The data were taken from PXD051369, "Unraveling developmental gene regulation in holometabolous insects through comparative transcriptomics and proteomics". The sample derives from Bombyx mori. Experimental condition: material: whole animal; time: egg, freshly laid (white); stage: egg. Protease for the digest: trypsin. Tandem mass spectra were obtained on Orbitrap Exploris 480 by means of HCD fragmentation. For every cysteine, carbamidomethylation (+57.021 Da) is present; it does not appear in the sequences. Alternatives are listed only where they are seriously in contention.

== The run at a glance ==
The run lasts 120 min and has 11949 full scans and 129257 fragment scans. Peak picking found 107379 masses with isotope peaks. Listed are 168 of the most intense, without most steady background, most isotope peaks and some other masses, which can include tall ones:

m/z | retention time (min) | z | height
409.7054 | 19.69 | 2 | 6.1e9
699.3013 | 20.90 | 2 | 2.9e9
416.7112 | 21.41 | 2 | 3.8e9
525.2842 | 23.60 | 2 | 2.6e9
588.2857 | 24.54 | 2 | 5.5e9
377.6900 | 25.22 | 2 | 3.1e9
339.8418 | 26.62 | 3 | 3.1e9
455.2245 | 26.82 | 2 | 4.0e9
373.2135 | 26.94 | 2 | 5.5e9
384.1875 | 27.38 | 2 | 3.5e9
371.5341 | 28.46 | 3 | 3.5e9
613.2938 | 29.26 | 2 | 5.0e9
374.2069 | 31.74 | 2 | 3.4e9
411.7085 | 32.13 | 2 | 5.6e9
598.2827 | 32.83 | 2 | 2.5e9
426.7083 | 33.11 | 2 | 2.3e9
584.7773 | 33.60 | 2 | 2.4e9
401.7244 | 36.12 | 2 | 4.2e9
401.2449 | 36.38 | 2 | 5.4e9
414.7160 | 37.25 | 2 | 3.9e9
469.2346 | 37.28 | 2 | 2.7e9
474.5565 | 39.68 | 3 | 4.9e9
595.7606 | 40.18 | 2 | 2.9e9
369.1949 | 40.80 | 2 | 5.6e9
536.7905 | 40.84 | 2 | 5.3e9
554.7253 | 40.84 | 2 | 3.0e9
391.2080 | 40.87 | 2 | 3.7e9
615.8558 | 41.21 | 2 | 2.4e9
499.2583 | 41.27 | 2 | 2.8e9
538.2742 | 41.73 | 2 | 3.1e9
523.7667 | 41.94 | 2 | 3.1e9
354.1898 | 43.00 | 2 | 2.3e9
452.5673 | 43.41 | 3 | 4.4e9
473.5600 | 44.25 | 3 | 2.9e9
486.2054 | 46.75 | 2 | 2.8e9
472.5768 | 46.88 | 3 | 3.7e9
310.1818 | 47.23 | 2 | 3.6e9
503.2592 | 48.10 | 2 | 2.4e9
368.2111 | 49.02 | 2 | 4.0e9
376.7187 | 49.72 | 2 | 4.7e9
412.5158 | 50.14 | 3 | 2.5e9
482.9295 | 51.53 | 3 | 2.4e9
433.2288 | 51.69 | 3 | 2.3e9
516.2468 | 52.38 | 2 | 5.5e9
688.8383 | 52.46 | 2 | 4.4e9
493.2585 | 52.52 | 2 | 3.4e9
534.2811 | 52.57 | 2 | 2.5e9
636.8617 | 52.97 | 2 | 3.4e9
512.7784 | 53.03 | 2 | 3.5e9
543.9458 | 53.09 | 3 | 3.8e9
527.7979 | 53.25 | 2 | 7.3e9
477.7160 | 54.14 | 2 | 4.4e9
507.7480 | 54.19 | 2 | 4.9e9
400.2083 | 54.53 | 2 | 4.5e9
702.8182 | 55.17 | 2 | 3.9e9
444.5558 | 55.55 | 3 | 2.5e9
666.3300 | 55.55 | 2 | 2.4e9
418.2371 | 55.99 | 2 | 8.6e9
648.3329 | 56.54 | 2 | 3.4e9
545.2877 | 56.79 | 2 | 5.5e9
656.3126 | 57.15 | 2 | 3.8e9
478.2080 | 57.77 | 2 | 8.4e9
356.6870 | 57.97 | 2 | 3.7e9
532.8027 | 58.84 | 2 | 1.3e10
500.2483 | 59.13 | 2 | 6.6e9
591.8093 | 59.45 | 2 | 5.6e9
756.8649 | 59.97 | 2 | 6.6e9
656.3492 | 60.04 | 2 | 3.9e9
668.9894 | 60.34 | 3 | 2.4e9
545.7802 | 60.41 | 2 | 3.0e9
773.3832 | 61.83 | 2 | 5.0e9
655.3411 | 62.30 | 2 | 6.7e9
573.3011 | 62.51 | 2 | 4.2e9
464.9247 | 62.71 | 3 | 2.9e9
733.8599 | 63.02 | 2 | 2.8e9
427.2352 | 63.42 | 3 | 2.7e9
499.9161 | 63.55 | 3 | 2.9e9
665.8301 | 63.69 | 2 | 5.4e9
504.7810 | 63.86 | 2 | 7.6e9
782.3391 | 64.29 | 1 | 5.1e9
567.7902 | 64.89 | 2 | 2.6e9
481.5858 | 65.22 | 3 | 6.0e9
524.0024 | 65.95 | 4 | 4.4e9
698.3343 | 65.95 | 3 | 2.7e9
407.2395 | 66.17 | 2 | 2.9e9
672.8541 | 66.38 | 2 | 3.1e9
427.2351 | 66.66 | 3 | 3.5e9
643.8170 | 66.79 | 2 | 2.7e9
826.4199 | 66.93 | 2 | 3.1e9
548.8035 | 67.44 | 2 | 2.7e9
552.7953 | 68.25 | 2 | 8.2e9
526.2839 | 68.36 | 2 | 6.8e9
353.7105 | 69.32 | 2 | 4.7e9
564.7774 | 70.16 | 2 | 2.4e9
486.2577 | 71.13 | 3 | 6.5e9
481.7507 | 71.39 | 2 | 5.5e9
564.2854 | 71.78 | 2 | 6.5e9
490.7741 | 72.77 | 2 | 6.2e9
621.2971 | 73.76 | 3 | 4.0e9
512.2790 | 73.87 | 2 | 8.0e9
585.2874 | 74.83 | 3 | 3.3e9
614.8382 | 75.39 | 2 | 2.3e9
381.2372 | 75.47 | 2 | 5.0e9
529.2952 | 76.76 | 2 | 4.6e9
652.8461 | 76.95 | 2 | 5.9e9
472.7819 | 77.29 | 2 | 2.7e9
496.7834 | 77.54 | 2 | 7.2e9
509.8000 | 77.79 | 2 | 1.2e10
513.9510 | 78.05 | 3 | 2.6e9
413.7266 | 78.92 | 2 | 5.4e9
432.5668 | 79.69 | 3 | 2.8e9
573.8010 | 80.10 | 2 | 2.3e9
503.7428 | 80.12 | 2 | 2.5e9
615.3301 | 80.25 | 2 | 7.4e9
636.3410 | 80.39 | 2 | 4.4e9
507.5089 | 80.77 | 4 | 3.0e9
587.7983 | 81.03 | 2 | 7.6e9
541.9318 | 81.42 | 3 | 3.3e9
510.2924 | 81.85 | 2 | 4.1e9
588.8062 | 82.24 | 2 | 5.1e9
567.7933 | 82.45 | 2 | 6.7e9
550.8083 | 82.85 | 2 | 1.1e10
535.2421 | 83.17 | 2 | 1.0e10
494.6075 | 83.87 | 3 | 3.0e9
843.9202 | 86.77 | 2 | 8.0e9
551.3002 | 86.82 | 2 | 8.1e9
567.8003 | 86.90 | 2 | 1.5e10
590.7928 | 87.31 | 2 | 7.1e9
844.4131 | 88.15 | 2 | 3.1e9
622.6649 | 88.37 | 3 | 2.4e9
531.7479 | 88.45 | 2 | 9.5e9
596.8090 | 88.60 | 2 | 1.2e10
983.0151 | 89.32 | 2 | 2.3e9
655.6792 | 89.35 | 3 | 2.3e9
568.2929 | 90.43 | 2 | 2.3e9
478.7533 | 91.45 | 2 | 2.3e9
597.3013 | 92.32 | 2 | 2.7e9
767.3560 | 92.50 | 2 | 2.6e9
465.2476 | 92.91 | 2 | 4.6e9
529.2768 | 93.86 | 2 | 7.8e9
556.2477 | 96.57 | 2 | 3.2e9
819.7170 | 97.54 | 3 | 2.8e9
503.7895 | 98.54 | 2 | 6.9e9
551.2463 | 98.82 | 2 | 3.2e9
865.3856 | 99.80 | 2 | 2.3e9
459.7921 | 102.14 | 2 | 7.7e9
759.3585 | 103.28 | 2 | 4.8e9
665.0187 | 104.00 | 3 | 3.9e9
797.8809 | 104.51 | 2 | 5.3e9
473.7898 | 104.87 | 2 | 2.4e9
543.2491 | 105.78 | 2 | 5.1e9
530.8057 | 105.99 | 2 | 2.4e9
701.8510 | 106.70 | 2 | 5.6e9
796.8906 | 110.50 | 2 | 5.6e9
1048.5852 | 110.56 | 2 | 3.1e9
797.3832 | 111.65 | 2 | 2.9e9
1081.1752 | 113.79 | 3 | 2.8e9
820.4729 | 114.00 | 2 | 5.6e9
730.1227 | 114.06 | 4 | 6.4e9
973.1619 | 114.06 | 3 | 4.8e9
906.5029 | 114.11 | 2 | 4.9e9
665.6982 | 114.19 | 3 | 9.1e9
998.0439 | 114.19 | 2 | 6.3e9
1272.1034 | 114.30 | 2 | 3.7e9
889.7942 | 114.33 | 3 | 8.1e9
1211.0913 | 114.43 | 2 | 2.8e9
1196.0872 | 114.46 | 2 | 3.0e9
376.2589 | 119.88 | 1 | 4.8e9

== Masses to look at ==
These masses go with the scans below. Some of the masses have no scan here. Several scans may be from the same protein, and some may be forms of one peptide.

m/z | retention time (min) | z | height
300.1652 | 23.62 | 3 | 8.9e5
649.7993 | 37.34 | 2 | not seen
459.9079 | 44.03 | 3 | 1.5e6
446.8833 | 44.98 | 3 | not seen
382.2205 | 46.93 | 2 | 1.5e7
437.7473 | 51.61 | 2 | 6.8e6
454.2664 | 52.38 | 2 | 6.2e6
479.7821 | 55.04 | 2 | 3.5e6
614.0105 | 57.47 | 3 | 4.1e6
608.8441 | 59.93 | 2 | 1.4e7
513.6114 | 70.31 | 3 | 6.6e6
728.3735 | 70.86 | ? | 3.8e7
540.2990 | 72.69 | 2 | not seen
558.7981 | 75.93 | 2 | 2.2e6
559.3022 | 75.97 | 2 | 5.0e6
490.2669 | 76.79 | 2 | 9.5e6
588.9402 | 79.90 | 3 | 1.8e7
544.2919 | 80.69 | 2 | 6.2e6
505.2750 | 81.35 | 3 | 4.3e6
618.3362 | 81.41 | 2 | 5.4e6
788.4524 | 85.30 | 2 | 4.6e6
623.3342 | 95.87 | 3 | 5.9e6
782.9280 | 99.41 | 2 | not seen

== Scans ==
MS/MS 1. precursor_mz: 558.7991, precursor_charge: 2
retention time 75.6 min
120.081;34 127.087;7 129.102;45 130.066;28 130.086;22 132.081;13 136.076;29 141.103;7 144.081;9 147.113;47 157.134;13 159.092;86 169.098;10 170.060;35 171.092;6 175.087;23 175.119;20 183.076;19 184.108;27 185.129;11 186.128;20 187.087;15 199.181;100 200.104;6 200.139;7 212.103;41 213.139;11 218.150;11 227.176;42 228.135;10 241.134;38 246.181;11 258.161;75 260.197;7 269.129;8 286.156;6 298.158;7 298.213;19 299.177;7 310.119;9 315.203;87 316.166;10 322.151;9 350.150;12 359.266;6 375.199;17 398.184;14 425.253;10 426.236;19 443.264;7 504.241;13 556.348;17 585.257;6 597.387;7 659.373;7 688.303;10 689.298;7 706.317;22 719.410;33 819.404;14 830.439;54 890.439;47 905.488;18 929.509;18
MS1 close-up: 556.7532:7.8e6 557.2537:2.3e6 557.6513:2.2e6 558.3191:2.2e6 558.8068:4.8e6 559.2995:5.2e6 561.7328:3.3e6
Top hit: LLADPTFDPK
Confidence: very low
Fragment ions: 120.081 -> imm. F; 129.102 -> y1-18; 130.086 -> y1-17; 147.113 -> y1; 199.181 -> a2; 227.176 -> b2; 298.213 -> b3

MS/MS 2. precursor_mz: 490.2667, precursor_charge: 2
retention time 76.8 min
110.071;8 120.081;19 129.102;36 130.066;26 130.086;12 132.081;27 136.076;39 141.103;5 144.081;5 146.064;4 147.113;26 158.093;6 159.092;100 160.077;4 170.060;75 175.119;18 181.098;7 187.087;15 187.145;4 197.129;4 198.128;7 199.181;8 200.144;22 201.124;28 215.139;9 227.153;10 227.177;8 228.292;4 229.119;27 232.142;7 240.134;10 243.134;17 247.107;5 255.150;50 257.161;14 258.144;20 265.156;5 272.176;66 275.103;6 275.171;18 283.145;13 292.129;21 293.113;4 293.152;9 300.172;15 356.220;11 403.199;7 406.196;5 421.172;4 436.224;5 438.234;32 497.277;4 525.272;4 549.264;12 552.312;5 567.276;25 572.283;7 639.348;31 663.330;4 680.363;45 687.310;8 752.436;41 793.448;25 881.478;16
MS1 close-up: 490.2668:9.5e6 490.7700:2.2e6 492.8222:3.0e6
Top hit: WLIEYQK
Confidence: high
Fragment ions: 129.102 -> y1-18; 130.086 -> y1-17; 136.076 -> imm. Y; 147.113 -> y1; 159.092 -> imm. W; 257.161 -> y2-18; 258.144 -> y2-17; 272.176 -> a2; 275.171 -> y2; 300.172 -> b2; 356.220 -> internal LIE; 406.196 -> internal IEY; 421.172 -> internal EYQ; 438.234 -> y3; 549.264 -> y4-18; 567.276 -> y4; 663.330 -> y5-17; 680.363 -> y5; 793.448 -> y6

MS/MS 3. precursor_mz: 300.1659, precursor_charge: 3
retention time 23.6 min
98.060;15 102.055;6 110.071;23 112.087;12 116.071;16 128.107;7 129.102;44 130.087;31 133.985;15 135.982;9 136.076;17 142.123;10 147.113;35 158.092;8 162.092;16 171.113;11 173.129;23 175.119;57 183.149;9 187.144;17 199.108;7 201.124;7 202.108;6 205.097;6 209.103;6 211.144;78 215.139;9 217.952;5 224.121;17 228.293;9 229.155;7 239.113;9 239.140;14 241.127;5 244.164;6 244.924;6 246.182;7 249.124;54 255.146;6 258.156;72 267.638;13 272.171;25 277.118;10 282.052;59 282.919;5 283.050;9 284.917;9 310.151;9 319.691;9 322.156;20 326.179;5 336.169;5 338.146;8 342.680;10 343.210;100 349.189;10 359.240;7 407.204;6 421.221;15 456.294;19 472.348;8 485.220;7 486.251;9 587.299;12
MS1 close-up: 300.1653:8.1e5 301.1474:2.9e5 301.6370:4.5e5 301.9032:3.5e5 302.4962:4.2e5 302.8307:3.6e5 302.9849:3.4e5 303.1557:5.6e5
Top hit: ITPTHAMK
Confidence: fairly high
Fragment ions: 110.071 -> imm. H; 129.102 -> y1-18; 130.087 -> y1-17; 147.113 -> y1; 187.144 -> a2; 215.139 -> b2; 342.680 -> y6(2+); 349.189 -> y3; 486.251 -> y4; 587.299 -> y5

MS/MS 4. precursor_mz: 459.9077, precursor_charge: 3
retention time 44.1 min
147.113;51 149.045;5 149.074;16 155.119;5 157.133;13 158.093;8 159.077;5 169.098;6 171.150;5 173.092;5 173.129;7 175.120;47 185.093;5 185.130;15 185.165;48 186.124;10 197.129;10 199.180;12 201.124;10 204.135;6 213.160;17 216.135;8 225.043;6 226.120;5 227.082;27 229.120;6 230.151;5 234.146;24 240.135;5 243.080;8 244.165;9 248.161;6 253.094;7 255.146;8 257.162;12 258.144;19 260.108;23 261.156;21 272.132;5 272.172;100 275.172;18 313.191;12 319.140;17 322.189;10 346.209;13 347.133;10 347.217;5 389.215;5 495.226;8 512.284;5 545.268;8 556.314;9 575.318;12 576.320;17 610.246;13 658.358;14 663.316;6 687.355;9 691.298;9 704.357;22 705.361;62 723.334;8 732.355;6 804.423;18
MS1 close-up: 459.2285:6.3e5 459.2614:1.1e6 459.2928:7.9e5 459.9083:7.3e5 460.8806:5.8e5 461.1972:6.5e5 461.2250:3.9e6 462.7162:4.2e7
Top hit: GKVN(+0.98)GVVLDSCTK
Confidence: medium
Fragment ions: 147.113 -> y1; 169.098 -> b2-17; 186.124 -> b2; 229.120 -> b5(2+); 230.151 -> y2-18; 248.161 -> y2; 495.226 -> y4; 556.314 -> b6; 610.246 -> y5; 723.334 -> y6

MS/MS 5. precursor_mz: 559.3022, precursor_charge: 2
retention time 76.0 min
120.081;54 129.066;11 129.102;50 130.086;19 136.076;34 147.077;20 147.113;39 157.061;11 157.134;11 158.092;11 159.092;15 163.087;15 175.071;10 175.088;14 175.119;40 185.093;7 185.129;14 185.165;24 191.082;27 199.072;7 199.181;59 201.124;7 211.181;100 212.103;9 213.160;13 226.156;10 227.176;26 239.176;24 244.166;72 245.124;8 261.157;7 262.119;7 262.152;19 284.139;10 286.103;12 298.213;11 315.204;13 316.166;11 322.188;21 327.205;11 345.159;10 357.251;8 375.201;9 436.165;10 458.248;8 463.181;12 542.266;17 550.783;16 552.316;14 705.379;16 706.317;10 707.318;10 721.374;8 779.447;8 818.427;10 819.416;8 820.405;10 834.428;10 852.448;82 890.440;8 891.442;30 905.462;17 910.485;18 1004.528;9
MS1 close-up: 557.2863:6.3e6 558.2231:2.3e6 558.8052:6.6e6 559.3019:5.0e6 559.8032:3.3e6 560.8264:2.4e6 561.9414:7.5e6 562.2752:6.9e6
Top hit: SSEMNVLIPK
Confidence: fairly high
Fragment ions: 129.102 -> y1-18; 130.086 -> y1-17; 147.077 -> a2; 147.113 -> y1; 157.061 -> b2-18; 175.071 -> b2; 226.156 -> y2-18; 244.166 -> y2; 286.103 -> b3-18; 357.251 -> y3; 550.783 -> p-17(2+)

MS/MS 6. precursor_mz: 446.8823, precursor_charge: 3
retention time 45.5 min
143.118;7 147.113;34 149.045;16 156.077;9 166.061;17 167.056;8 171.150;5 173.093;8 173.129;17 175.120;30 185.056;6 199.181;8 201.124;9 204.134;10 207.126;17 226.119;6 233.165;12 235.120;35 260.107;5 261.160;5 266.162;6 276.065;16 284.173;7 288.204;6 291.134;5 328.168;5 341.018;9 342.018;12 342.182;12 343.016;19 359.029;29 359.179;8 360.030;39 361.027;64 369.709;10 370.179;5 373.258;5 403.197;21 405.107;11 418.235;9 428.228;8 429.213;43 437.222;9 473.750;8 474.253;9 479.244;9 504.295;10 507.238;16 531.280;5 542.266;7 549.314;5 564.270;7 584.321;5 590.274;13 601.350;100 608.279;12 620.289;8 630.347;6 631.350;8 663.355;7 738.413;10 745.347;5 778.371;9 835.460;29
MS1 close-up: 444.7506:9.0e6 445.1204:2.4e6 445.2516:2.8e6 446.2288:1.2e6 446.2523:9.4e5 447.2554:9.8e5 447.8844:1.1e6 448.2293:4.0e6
Top hit: VCDEPHPMVVR
Confidence: high
Fragment ions: 175.120 -> y1; 260.107 -> b2; 328.168 -> internal PMV; 369.709 -> y6(2+); 373.258 -> y3; 405.107 -> internal CDE; 418.235 -> y7(2+); 473.750 -> y8-18(2+); 474.253 -> y8-18(2+) M+1; 504.295 -> y4; 584.321 -> y5-17; 601.350 -> y5; 620.289 -> y10(2+); 738.413 -> y6; 835.460 -> y7

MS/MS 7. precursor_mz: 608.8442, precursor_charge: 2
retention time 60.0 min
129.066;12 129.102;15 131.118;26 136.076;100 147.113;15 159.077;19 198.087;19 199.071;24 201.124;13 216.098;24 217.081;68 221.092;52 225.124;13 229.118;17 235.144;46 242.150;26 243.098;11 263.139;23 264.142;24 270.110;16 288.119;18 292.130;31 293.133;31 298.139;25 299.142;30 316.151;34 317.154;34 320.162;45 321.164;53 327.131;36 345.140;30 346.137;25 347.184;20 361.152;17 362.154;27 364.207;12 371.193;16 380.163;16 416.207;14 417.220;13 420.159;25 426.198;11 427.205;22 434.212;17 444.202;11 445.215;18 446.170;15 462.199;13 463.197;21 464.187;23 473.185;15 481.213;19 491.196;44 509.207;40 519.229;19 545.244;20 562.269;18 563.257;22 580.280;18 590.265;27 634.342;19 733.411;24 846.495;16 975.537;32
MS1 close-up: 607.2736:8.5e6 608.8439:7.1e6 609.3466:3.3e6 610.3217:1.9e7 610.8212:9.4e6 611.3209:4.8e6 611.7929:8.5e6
Top hit: LQEIVTTEGVK
Confidence: fairly high
Fragment ions: 129.102 -> y1-18; 147.113 -> y1; 225.124 -> b2-17; 242.150 -> b2; 371.193 -> b3; 634.342 -> y6; 733.411 -> y7; 846.495 -> y8; 975.537 -> y9

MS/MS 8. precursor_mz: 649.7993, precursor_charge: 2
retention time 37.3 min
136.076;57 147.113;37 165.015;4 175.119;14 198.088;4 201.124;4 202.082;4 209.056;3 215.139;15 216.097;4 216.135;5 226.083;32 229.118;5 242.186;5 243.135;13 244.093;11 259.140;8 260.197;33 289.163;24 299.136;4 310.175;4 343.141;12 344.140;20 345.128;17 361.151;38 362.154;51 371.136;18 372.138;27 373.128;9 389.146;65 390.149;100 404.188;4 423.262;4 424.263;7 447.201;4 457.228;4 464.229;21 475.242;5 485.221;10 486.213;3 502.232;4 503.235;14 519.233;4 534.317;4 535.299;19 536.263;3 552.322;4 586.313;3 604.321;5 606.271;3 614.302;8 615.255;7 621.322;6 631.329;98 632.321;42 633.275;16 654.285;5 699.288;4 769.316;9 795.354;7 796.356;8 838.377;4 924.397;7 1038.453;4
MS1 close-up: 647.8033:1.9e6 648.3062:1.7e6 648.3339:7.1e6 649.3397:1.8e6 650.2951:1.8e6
Top hit: unidentified

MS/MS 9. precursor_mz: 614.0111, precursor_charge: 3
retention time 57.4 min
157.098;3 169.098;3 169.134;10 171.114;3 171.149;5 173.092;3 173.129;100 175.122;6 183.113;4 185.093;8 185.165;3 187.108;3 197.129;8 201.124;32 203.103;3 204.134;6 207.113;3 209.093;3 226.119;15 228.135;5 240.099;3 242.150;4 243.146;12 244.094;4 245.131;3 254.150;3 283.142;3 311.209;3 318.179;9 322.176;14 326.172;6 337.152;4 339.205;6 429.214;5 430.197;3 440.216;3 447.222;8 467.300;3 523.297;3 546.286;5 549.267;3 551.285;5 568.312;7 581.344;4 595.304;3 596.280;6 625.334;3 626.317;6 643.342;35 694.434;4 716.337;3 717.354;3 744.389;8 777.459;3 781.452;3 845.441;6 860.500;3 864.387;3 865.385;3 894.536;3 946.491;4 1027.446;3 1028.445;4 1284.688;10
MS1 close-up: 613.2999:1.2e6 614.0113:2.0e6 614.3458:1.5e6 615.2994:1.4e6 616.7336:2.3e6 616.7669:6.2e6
Top hit: TVLNKPAGLTTTPVENKG
Confidence: high
Fragment ions: 169.098 -> internal PA; 169.134 -> internal PV-28; 171.114 -> internal GL; 173.129 -> a2; 183.113 -> b2-18; 185.093 -> internal TT-18; 187.108 -> y2-17; 197.129 -> internal PV; 201.124 -> b2; 203.103 -> internal TT; 204.134 -> y2; 226.119 -> internal PAG; 228.135 -> internal LN; 242.150 -> internal AGL; 243.146 -> internal NK; 244.094 -> internal EN; 318.179 -> y3; 322.176 -> y6(2+); 326.172 -> internal PVE; 339.205 -> internal PAGL; 429.214 -> y4-18; 430.197 -> y4-17; 440.216 -> internal PVEN; 447.222 -> y4; 546.286 -> y5; 568.312 -> internal PVENK; 625.334 -> y6-18; 626.317 -> y6-17; 643.342 -> y6; 744.389 -> y7; 781.452 -> b8; 845.441 -> y8; 894.536 -> b9; 946.491 -> y9; 1284.688 -> y13

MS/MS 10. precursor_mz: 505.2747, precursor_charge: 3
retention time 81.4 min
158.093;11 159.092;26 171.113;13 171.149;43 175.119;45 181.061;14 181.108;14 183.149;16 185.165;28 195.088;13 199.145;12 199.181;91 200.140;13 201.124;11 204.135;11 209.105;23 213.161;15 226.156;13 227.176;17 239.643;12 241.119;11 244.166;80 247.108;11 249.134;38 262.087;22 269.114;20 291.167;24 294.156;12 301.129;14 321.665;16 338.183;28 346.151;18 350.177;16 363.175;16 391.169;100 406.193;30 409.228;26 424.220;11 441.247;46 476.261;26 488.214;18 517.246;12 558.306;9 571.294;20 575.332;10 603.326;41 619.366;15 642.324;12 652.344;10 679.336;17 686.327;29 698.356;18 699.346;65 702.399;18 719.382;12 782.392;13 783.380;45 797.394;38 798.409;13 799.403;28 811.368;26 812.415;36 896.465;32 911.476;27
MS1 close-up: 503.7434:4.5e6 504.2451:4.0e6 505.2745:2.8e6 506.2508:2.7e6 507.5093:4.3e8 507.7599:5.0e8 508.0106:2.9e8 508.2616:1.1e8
Top hit: none found

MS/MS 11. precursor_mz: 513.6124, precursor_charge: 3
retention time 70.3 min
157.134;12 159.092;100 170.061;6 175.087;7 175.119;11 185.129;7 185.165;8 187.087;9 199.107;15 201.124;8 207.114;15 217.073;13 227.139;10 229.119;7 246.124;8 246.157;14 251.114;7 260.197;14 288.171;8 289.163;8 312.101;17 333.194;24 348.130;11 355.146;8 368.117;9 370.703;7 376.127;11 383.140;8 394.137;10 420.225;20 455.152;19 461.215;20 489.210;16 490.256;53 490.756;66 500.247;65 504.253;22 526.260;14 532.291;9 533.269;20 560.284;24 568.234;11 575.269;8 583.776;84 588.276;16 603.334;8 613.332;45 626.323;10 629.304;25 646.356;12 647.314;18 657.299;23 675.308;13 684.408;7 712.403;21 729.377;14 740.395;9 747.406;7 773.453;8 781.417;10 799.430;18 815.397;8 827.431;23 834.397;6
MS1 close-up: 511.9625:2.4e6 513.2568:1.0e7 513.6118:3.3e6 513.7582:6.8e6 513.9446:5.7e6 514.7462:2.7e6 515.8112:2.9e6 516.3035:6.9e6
Top hit: RLDDLVSHDDIIK
Confidence: high
Fragment ions: 260.197 -> y2; 370.703 -> y6(2+); 455.152 -> internal SHDD; 500.247 -> b4; 526.260 -> b9(2+); 575.269 -> b10-17(2+); 583.776 -> b10(2+); 603.334 -> y5; 613.332 -> b5; 626.323 -> y11-18(2+); 684.408 -> a6; 712.403 -> b6; 740.395 -> y6; 781.417 -> b7-18; 799.430 -> b7; 827.431 -> y7

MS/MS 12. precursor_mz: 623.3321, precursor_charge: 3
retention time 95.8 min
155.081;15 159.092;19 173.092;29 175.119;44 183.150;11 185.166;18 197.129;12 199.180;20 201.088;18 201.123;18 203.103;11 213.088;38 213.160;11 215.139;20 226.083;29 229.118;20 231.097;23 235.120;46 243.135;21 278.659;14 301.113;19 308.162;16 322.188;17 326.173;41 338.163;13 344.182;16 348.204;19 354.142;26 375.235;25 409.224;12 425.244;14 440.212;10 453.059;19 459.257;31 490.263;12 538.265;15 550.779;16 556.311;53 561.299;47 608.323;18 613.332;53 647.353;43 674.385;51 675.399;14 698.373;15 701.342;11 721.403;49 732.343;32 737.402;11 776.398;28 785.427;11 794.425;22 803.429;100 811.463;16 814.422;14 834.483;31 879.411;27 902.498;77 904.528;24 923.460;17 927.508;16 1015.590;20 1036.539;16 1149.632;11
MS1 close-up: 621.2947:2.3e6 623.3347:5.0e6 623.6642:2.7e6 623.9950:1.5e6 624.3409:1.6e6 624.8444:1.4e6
Top hit: ENQLPHLLFYGPPGTGK
Confidence: fairly high
Fragment ions: 173.092 -> y4-17(2+); 226.083 -> b2-18; 278.659 -> y6(2+); 348.204 -> internal LPH; 354.142 -> b3-18; 459.257 -> y5; 556.311 -> y6; 613.332 -> y7; 701.342 -> b6-18; 776.398 -> y8; 814.422 -> b7-18; 923.460 -> y9; 927.508 -> b8-18; 1036.539 -> y10; 1149.632 -> y11

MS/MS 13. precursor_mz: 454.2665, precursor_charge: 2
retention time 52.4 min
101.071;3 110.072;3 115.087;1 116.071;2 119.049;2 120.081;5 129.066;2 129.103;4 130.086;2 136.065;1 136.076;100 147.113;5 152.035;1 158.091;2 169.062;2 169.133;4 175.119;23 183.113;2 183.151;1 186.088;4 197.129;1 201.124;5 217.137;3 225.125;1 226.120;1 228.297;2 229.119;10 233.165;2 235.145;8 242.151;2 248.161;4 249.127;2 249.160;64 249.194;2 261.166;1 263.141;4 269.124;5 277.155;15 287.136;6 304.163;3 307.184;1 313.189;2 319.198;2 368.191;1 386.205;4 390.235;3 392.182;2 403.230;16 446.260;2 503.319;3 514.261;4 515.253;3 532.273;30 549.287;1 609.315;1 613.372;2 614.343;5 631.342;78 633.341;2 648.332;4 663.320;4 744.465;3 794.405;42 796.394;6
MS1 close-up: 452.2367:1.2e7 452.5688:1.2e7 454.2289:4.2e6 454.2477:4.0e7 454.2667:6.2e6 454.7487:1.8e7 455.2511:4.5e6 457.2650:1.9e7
Top hit: YIQLAATK
Confidence: high
Fragment ions: 101.071 -> imm. Q; 129.103 -> y1-18; 130.086 -> y1-17; 136.076 -> imm. Y; 147.113 -> y1; 248.161 -> y2; 249.160 -> a2; 277.155 -> b2; 307.184 -> y6-18(2+); 313.189 -> internal QLA; 319.198 -> y3; 390.235 -> y4; 503.319 -> y5; 613.372 -> y6-18; 744.465 -> y7

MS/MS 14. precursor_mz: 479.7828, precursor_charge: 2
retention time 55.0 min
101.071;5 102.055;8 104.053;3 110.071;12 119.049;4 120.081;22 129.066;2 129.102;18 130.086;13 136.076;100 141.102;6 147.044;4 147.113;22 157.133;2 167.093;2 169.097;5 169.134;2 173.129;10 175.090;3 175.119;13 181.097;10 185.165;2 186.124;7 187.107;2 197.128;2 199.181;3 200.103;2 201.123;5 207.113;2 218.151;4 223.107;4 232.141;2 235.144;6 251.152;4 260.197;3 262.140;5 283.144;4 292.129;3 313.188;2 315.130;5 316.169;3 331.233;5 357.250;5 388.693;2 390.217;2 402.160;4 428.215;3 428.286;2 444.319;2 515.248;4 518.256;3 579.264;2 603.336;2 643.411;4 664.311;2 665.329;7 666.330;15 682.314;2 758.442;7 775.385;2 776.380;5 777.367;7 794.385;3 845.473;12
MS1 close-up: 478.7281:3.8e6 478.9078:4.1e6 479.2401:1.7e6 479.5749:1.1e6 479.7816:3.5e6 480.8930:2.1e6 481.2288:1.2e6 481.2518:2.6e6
Top hit: LSDAQILAK
Confidence: high
Fragment ions: 101.071 -> imm. Q; 129.102 -> y1-18; 130.086 -> y1-17; 147.113 -> y1; 173.129 -> a2; 201.123 -> b2; 218.151 -> y2; 331.233 -> y3; 444.319 -> y4; 515.248 -> b5; 643.411 -> y6; 758.442 -> y7; 845.473 -> y8

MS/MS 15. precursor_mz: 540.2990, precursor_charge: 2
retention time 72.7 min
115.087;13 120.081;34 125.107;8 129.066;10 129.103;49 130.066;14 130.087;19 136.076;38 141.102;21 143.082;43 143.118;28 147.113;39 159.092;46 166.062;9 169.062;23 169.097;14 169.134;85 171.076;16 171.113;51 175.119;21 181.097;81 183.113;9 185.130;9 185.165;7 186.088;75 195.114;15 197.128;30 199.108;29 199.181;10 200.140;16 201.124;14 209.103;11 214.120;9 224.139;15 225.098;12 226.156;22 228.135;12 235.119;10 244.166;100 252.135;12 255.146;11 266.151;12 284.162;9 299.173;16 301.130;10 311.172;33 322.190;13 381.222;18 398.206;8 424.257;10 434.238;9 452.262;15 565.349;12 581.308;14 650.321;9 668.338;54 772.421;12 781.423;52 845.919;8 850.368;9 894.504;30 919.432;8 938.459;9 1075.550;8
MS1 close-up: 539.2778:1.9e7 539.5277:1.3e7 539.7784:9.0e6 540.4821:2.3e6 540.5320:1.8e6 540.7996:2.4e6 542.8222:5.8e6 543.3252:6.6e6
Top hit: GQILSFASTR
Confidence: fairly high
Fragment ions: 120.081 -> imm. F; 169.062 -> b2-17; 175.119 -> y1; 186.088 -> b2; 299.173 -> b3; 434.238 -> y4; 581.308 -> y5; 650.321 -> y6-18; 668.338 -> y6; 781.423 -> y7; 894.504 -> y8

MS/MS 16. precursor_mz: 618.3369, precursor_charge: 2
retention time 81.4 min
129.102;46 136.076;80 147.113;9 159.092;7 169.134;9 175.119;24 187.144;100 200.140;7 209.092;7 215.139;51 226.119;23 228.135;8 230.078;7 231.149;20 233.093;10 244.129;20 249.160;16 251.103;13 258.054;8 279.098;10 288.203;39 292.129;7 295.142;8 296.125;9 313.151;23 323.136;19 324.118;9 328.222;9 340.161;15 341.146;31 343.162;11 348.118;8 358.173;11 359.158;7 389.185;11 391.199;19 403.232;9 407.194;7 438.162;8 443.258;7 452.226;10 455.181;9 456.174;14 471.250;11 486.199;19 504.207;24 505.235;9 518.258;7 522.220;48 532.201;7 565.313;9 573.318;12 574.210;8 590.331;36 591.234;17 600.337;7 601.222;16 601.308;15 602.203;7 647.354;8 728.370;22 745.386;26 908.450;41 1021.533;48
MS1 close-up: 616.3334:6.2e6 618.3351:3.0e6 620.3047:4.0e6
Top hit: TILYQVDDLR
Confidence: high
Fragment ions: 136.076 -> imm. Y; 175.119 -> y1; 187.144 -> a2; 215.139 -> b2; 288.203 -> y2; 328.222 -> b3; 343.162 -> internal QVD; 391.199 -> internal YQV; 403.232 -> y3; 518.258 -> y4; 745.386 -> y6; 908.450 -> y7; 1021.533 -> y8

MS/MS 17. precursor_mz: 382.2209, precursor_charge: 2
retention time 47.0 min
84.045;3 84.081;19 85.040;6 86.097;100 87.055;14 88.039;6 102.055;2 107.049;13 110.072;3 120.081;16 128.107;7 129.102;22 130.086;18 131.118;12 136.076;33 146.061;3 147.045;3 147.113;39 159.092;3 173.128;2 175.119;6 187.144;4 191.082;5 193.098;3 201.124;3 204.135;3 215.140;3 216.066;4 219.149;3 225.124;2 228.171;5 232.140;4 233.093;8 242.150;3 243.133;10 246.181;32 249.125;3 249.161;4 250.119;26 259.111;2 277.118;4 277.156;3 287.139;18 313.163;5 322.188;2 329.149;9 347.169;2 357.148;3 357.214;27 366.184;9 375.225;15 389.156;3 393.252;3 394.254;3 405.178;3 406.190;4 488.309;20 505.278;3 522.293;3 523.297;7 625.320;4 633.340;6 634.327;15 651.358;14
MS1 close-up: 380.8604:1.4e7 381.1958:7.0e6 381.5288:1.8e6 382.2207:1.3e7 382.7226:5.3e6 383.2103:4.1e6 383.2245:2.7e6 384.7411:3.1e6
Top hit: IAGFEVK
Confidence: low
Fragment ions: 84.045 -> imm. E-18; 84.081 -> imm. K-17; 86.097 -> imm. L/I; 102.055 -> imm. E; 120.081 -> imm. F; 129.102 -> y1-18; 130.086 -> y1-17; 147.113 -> y1; 228.171 -> y2-18; 242.150 -> b3; 246.181 -> y2; 357.214 -> y3-18; 375.225 -> y3; 405.178 -> internal AGFE; 522.293 -> y4

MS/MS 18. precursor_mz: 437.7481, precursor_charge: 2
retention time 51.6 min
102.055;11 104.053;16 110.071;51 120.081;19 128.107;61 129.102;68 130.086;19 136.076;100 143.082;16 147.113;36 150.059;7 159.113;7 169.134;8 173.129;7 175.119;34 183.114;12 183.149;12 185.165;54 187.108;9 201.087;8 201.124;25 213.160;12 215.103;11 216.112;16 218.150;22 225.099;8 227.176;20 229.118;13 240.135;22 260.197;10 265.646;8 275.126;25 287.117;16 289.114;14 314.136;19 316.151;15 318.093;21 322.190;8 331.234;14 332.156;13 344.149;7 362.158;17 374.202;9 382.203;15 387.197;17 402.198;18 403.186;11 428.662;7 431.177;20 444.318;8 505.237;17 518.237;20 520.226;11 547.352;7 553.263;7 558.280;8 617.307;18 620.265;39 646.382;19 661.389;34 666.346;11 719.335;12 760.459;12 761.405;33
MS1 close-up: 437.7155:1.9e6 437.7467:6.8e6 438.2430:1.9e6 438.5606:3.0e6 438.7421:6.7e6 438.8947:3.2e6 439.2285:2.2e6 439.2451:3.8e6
Top hit: IDSDIIAK
Confidence: high
Fragment ions: 129.102 -> y1-18; 130.086 -> y1-17; 147.113 -> y1; 201.124 -> a2; 218.150 -> y2; 229.118 -> b2; 316.151 -> b3; 331.234 -> y3; 431.177 -> b4; 444.318 -> y4; 646.382 -> y6; 761.405 -> y7

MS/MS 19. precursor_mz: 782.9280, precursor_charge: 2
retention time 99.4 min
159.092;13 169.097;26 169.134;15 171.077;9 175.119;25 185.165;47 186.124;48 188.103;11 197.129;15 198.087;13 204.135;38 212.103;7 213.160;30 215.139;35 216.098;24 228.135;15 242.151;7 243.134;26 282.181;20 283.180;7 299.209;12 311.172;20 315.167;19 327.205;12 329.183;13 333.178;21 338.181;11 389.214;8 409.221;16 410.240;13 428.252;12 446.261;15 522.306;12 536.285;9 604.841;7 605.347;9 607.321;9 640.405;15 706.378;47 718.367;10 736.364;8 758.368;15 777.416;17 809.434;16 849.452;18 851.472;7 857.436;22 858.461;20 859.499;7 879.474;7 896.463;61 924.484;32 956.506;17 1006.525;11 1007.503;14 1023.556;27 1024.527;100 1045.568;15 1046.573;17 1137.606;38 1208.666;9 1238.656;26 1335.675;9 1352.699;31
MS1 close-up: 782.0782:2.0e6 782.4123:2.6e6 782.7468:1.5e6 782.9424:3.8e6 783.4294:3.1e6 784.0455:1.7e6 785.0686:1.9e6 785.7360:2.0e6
Top hit: VLNTLQSTWLAYR
Confidence: high
Fragment ions: 159.092 -> imm. W; 175.119 -> y1; 185.165 -> a2; 188.103 -> internal NT-28; 197.129 -> internal TL-18; 198.087 -> internal NT-18; 213.160 -> b2; 215.139 -> internal TL; 216.098 -> internal NT; 228.135 -> internal LN; 242.151 -> internal LQ; 299.209 -> a3; 311.172 -> internal LNT-18; 327.205 -> b3; 329.183 -> internal LNT; 338.181 -> y2; 409.221 -> y3; 410.240 -> b4-18; 428.252 -> b4; 522.306 -> y4; 809.434 -> y6; 896.463 -> y7; 1007.503 -> y8-17; 1024.527 -> y8; 1137.606 -> y9; 1238.656 -> y10; 1335.675 -> y11-17; 1352.699 -> y11
Looks chimeric with: KGSLEDQVVQTNPVLEAFGNAK (3+, m/z 782.08): 186.124 -> b2; 389.214 -> y4; 536.285 -> y5; 607.321 -> y6; 736.364 -> y7; 758.368 -> b7; 849.452 -> y8; 857.436 -> b8; 956.506 -> b9; 1045.568 -> y10

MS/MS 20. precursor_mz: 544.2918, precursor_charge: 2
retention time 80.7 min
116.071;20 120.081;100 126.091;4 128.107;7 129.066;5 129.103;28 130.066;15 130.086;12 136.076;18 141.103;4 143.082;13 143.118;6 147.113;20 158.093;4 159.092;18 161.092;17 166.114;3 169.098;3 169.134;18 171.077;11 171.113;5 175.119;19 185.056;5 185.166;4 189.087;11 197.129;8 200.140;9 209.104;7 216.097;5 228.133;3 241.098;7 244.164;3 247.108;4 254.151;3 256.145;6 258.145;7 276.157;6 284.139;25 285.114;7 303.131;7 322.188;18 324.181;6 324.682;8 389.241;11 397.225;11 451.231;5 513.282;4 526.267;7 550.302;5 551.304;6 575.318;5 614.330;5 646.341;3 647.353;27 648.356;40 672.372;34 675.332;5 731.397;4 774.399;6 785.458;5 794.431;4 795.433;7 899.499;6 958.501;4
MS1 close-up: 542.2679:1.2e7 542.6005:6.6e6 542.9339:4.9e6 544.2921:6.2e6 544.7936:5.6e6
Top hit: STNLPWIEK
Confidence: high
Fragment ions: 129.103 -> y1-18; 130.086 -> y1-17; 147.113 -> y1; 159.092 -> imm. W; 161.092 -> a2; 171.077 -> b2-18; 189.087 -> b2; 258.145 -> y2-18; 276.157 -> y2; 303.131 -> b3; 389.241 -> y3; 397.225 -> internal LPW; 526.267 -> internal PWIE; 575.318 -> y4; 672.372 -> y5; 785.458 -> y6; 899.499 -> y7

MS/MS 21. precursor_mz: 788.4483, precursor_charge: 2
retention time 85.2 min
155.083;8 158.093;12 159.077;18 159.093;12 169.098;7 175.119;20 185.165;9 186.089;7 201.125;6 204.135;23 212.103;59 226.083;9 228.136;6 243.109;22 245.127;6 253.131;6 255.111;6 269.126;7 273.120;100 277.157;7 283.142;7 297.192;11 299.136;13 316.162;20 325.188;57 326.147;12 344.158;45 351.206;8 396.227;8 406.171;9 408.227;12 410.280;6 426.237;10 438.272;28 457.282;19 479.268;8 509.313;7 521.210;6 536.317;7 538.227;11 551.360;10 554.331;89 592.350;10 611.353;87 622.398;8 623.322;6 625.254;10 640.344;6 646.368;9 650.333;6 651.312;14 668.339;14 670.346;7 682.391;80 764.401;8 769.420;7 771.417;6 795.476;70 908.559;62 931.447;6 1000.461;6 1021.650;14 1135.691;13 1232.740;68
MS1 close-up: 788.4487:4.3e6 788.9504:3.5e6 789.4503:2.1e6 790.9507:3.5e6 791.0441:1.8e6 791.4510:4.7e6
Top hit: TGNAPNIIIAGPPGVGK
Confidence: high
Fragment ions: 155.083 -> internal GP; 158.093 -> internal NA-28; 159.077 -> b2; 169.098 -> internal AP; 186.089 -> internal NA; 204.135 -> y2; 212.103 -> internal PN; 228.136 -> internal NI; 243.109 -> internal GNA; 245.127 -> a3; 255.111 -> b3-18; 273.120 -> b3; 283.142 -> internal NAP; 316.162 -> a4; 325.188 -> internal PNI; 326.147 -> b4-18; 344.158 -> b4; 351.206 -> internal PPGV; 396.227 -> internal APNI; 408.227 -> internal PPGVG; 438.272 -> internal PNII; 457.282 -> y5; 538.227 -> b6-17; 551.360 -> internal PNIII; 554.331 -> y6; 611.353 -> y7; 622.398 -> internal PNIIIA; 640.344 -> a7; 650.333 -> b7-18; 651.312 -> b7-17; 668.339 -> b7; 682.391 -> y8; 764.401 -> b8-17; 795.476 -> y9; 908.559 -> y10; 1021.650 -> y11; 1135.691 -> y12; 1232.740 -> y13

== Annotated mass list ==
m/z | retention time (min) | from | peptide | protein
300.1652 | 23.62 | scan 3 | ITPTHAMK | RRM domain-containing protein (A0A8R2GAW2)
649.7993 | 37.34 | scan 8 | unknown | -
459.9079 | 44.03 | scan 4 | GKVN(+0.98)GVVLDSCTK (uncertain) | Adenylyl cyclase-associated protein (A0A8R2C7Y1), if the peptide is right
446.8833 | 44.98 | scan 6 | VCDEPHPMVVR | Replication factor C subunit 2 (Q60GE7)
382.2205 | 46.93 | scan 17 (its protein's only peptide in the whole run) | IAGFEVK (only a guess) | F-box only protein 11 (A0A8R1WFS6), if the peptide is right (rests on one peptide)
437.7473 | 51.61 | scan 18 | IDSDIIAK | RRM domain-containing protein (A0A8R2GAW2)
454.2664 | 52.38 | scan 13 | YIQLAATK | Adenylyl cyclase-associated protein (A0A8R2C7Y1)
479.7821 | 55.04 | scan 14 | LSDAQILAK | Replication factor C subunit 2 (Q60GE7)
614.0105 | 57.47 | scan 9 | TVLNKPAGLTTTPVENKG | Adenylyl cyclase-associated protein (A0A8R2C7Y1)
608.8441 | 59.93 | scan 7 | LQEIVTTEGVK | Activator 1 subunit 5 (Q2F659)
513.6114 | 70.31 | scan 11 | RLDDLVSHDDIIK | Activator 1 subunit 5 (Q2F659)
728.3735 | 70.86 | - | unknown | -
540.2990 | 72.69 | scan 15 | GQILSFASTR | Activator 1 subunit 5 (Q2F659)
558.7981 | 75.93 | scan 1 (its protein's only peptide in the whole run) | LLADPTFDPK (only a guess) | Lipase domain-containing protein (A0A8R2QT55), if the peptide is right (rests on one peptide)
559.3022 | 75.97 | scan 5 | SSEMNVLIPK | Adenylyl cyclase-associated protein (A0A8R2C7Y1)
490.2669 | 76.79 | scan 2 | WLIEYQK | Adenylyl cyclase-associated protein (A0A8R2C7Y1)
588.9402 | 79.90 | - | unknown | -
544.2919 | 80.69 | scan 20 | STNLPWIEK | Replication factor C subunit 2 (Q60GE7)
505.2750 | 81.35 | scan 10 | unknown | -
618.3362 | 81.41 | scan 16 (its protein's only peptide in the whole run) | TILYQVDDLR | SEC7 domain-containing protein (A0A8R2M4M9) (rests on one peptide)
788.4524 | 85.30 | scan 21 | TGNAPNIIIAGPPGVGK | Replication factor C subunit 2 (Q60GE7)
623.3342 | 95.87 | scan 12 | ENQLPHLLFYGPPGTGK | Activator 1 subunit 5 (Q2F659)
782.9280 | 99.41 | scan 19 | VLNTLQSTWLAYR | Activator 1 subunit 5 (Q2F659)

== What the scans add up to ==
- Scans 2, 5, 9 and 13: 4 peptides of Adenylyl cyclase-associated protein (A0A8R2C7Y1). These scans cover residues 130-137, 359-365, 464-473 and 489-506 of its 506 residues. Scan 4 may belong here too.
- Scans 3 and 18: 2 peptides of RRM domain-containing protein (692785, A0A8R2GAW2). These scans cover residues 88-95 and 210-217 of its 223 residues.
- Scans 6, 14, 20 and 21: 4 peptides of Replication factor C subunit 2 (Q60GE7). These scans cover residues 18-26, 51-67, 178-186 and 239-249 of its 340 residues.
- Scans 7, 11, 12, 15 and 19: 5 peptides of Activator 1 subunit 5 (692838, Q2F659). These scans cover residues 20-32, 40-56, 93-102, 176-186 and 206-218 of its 334 residues.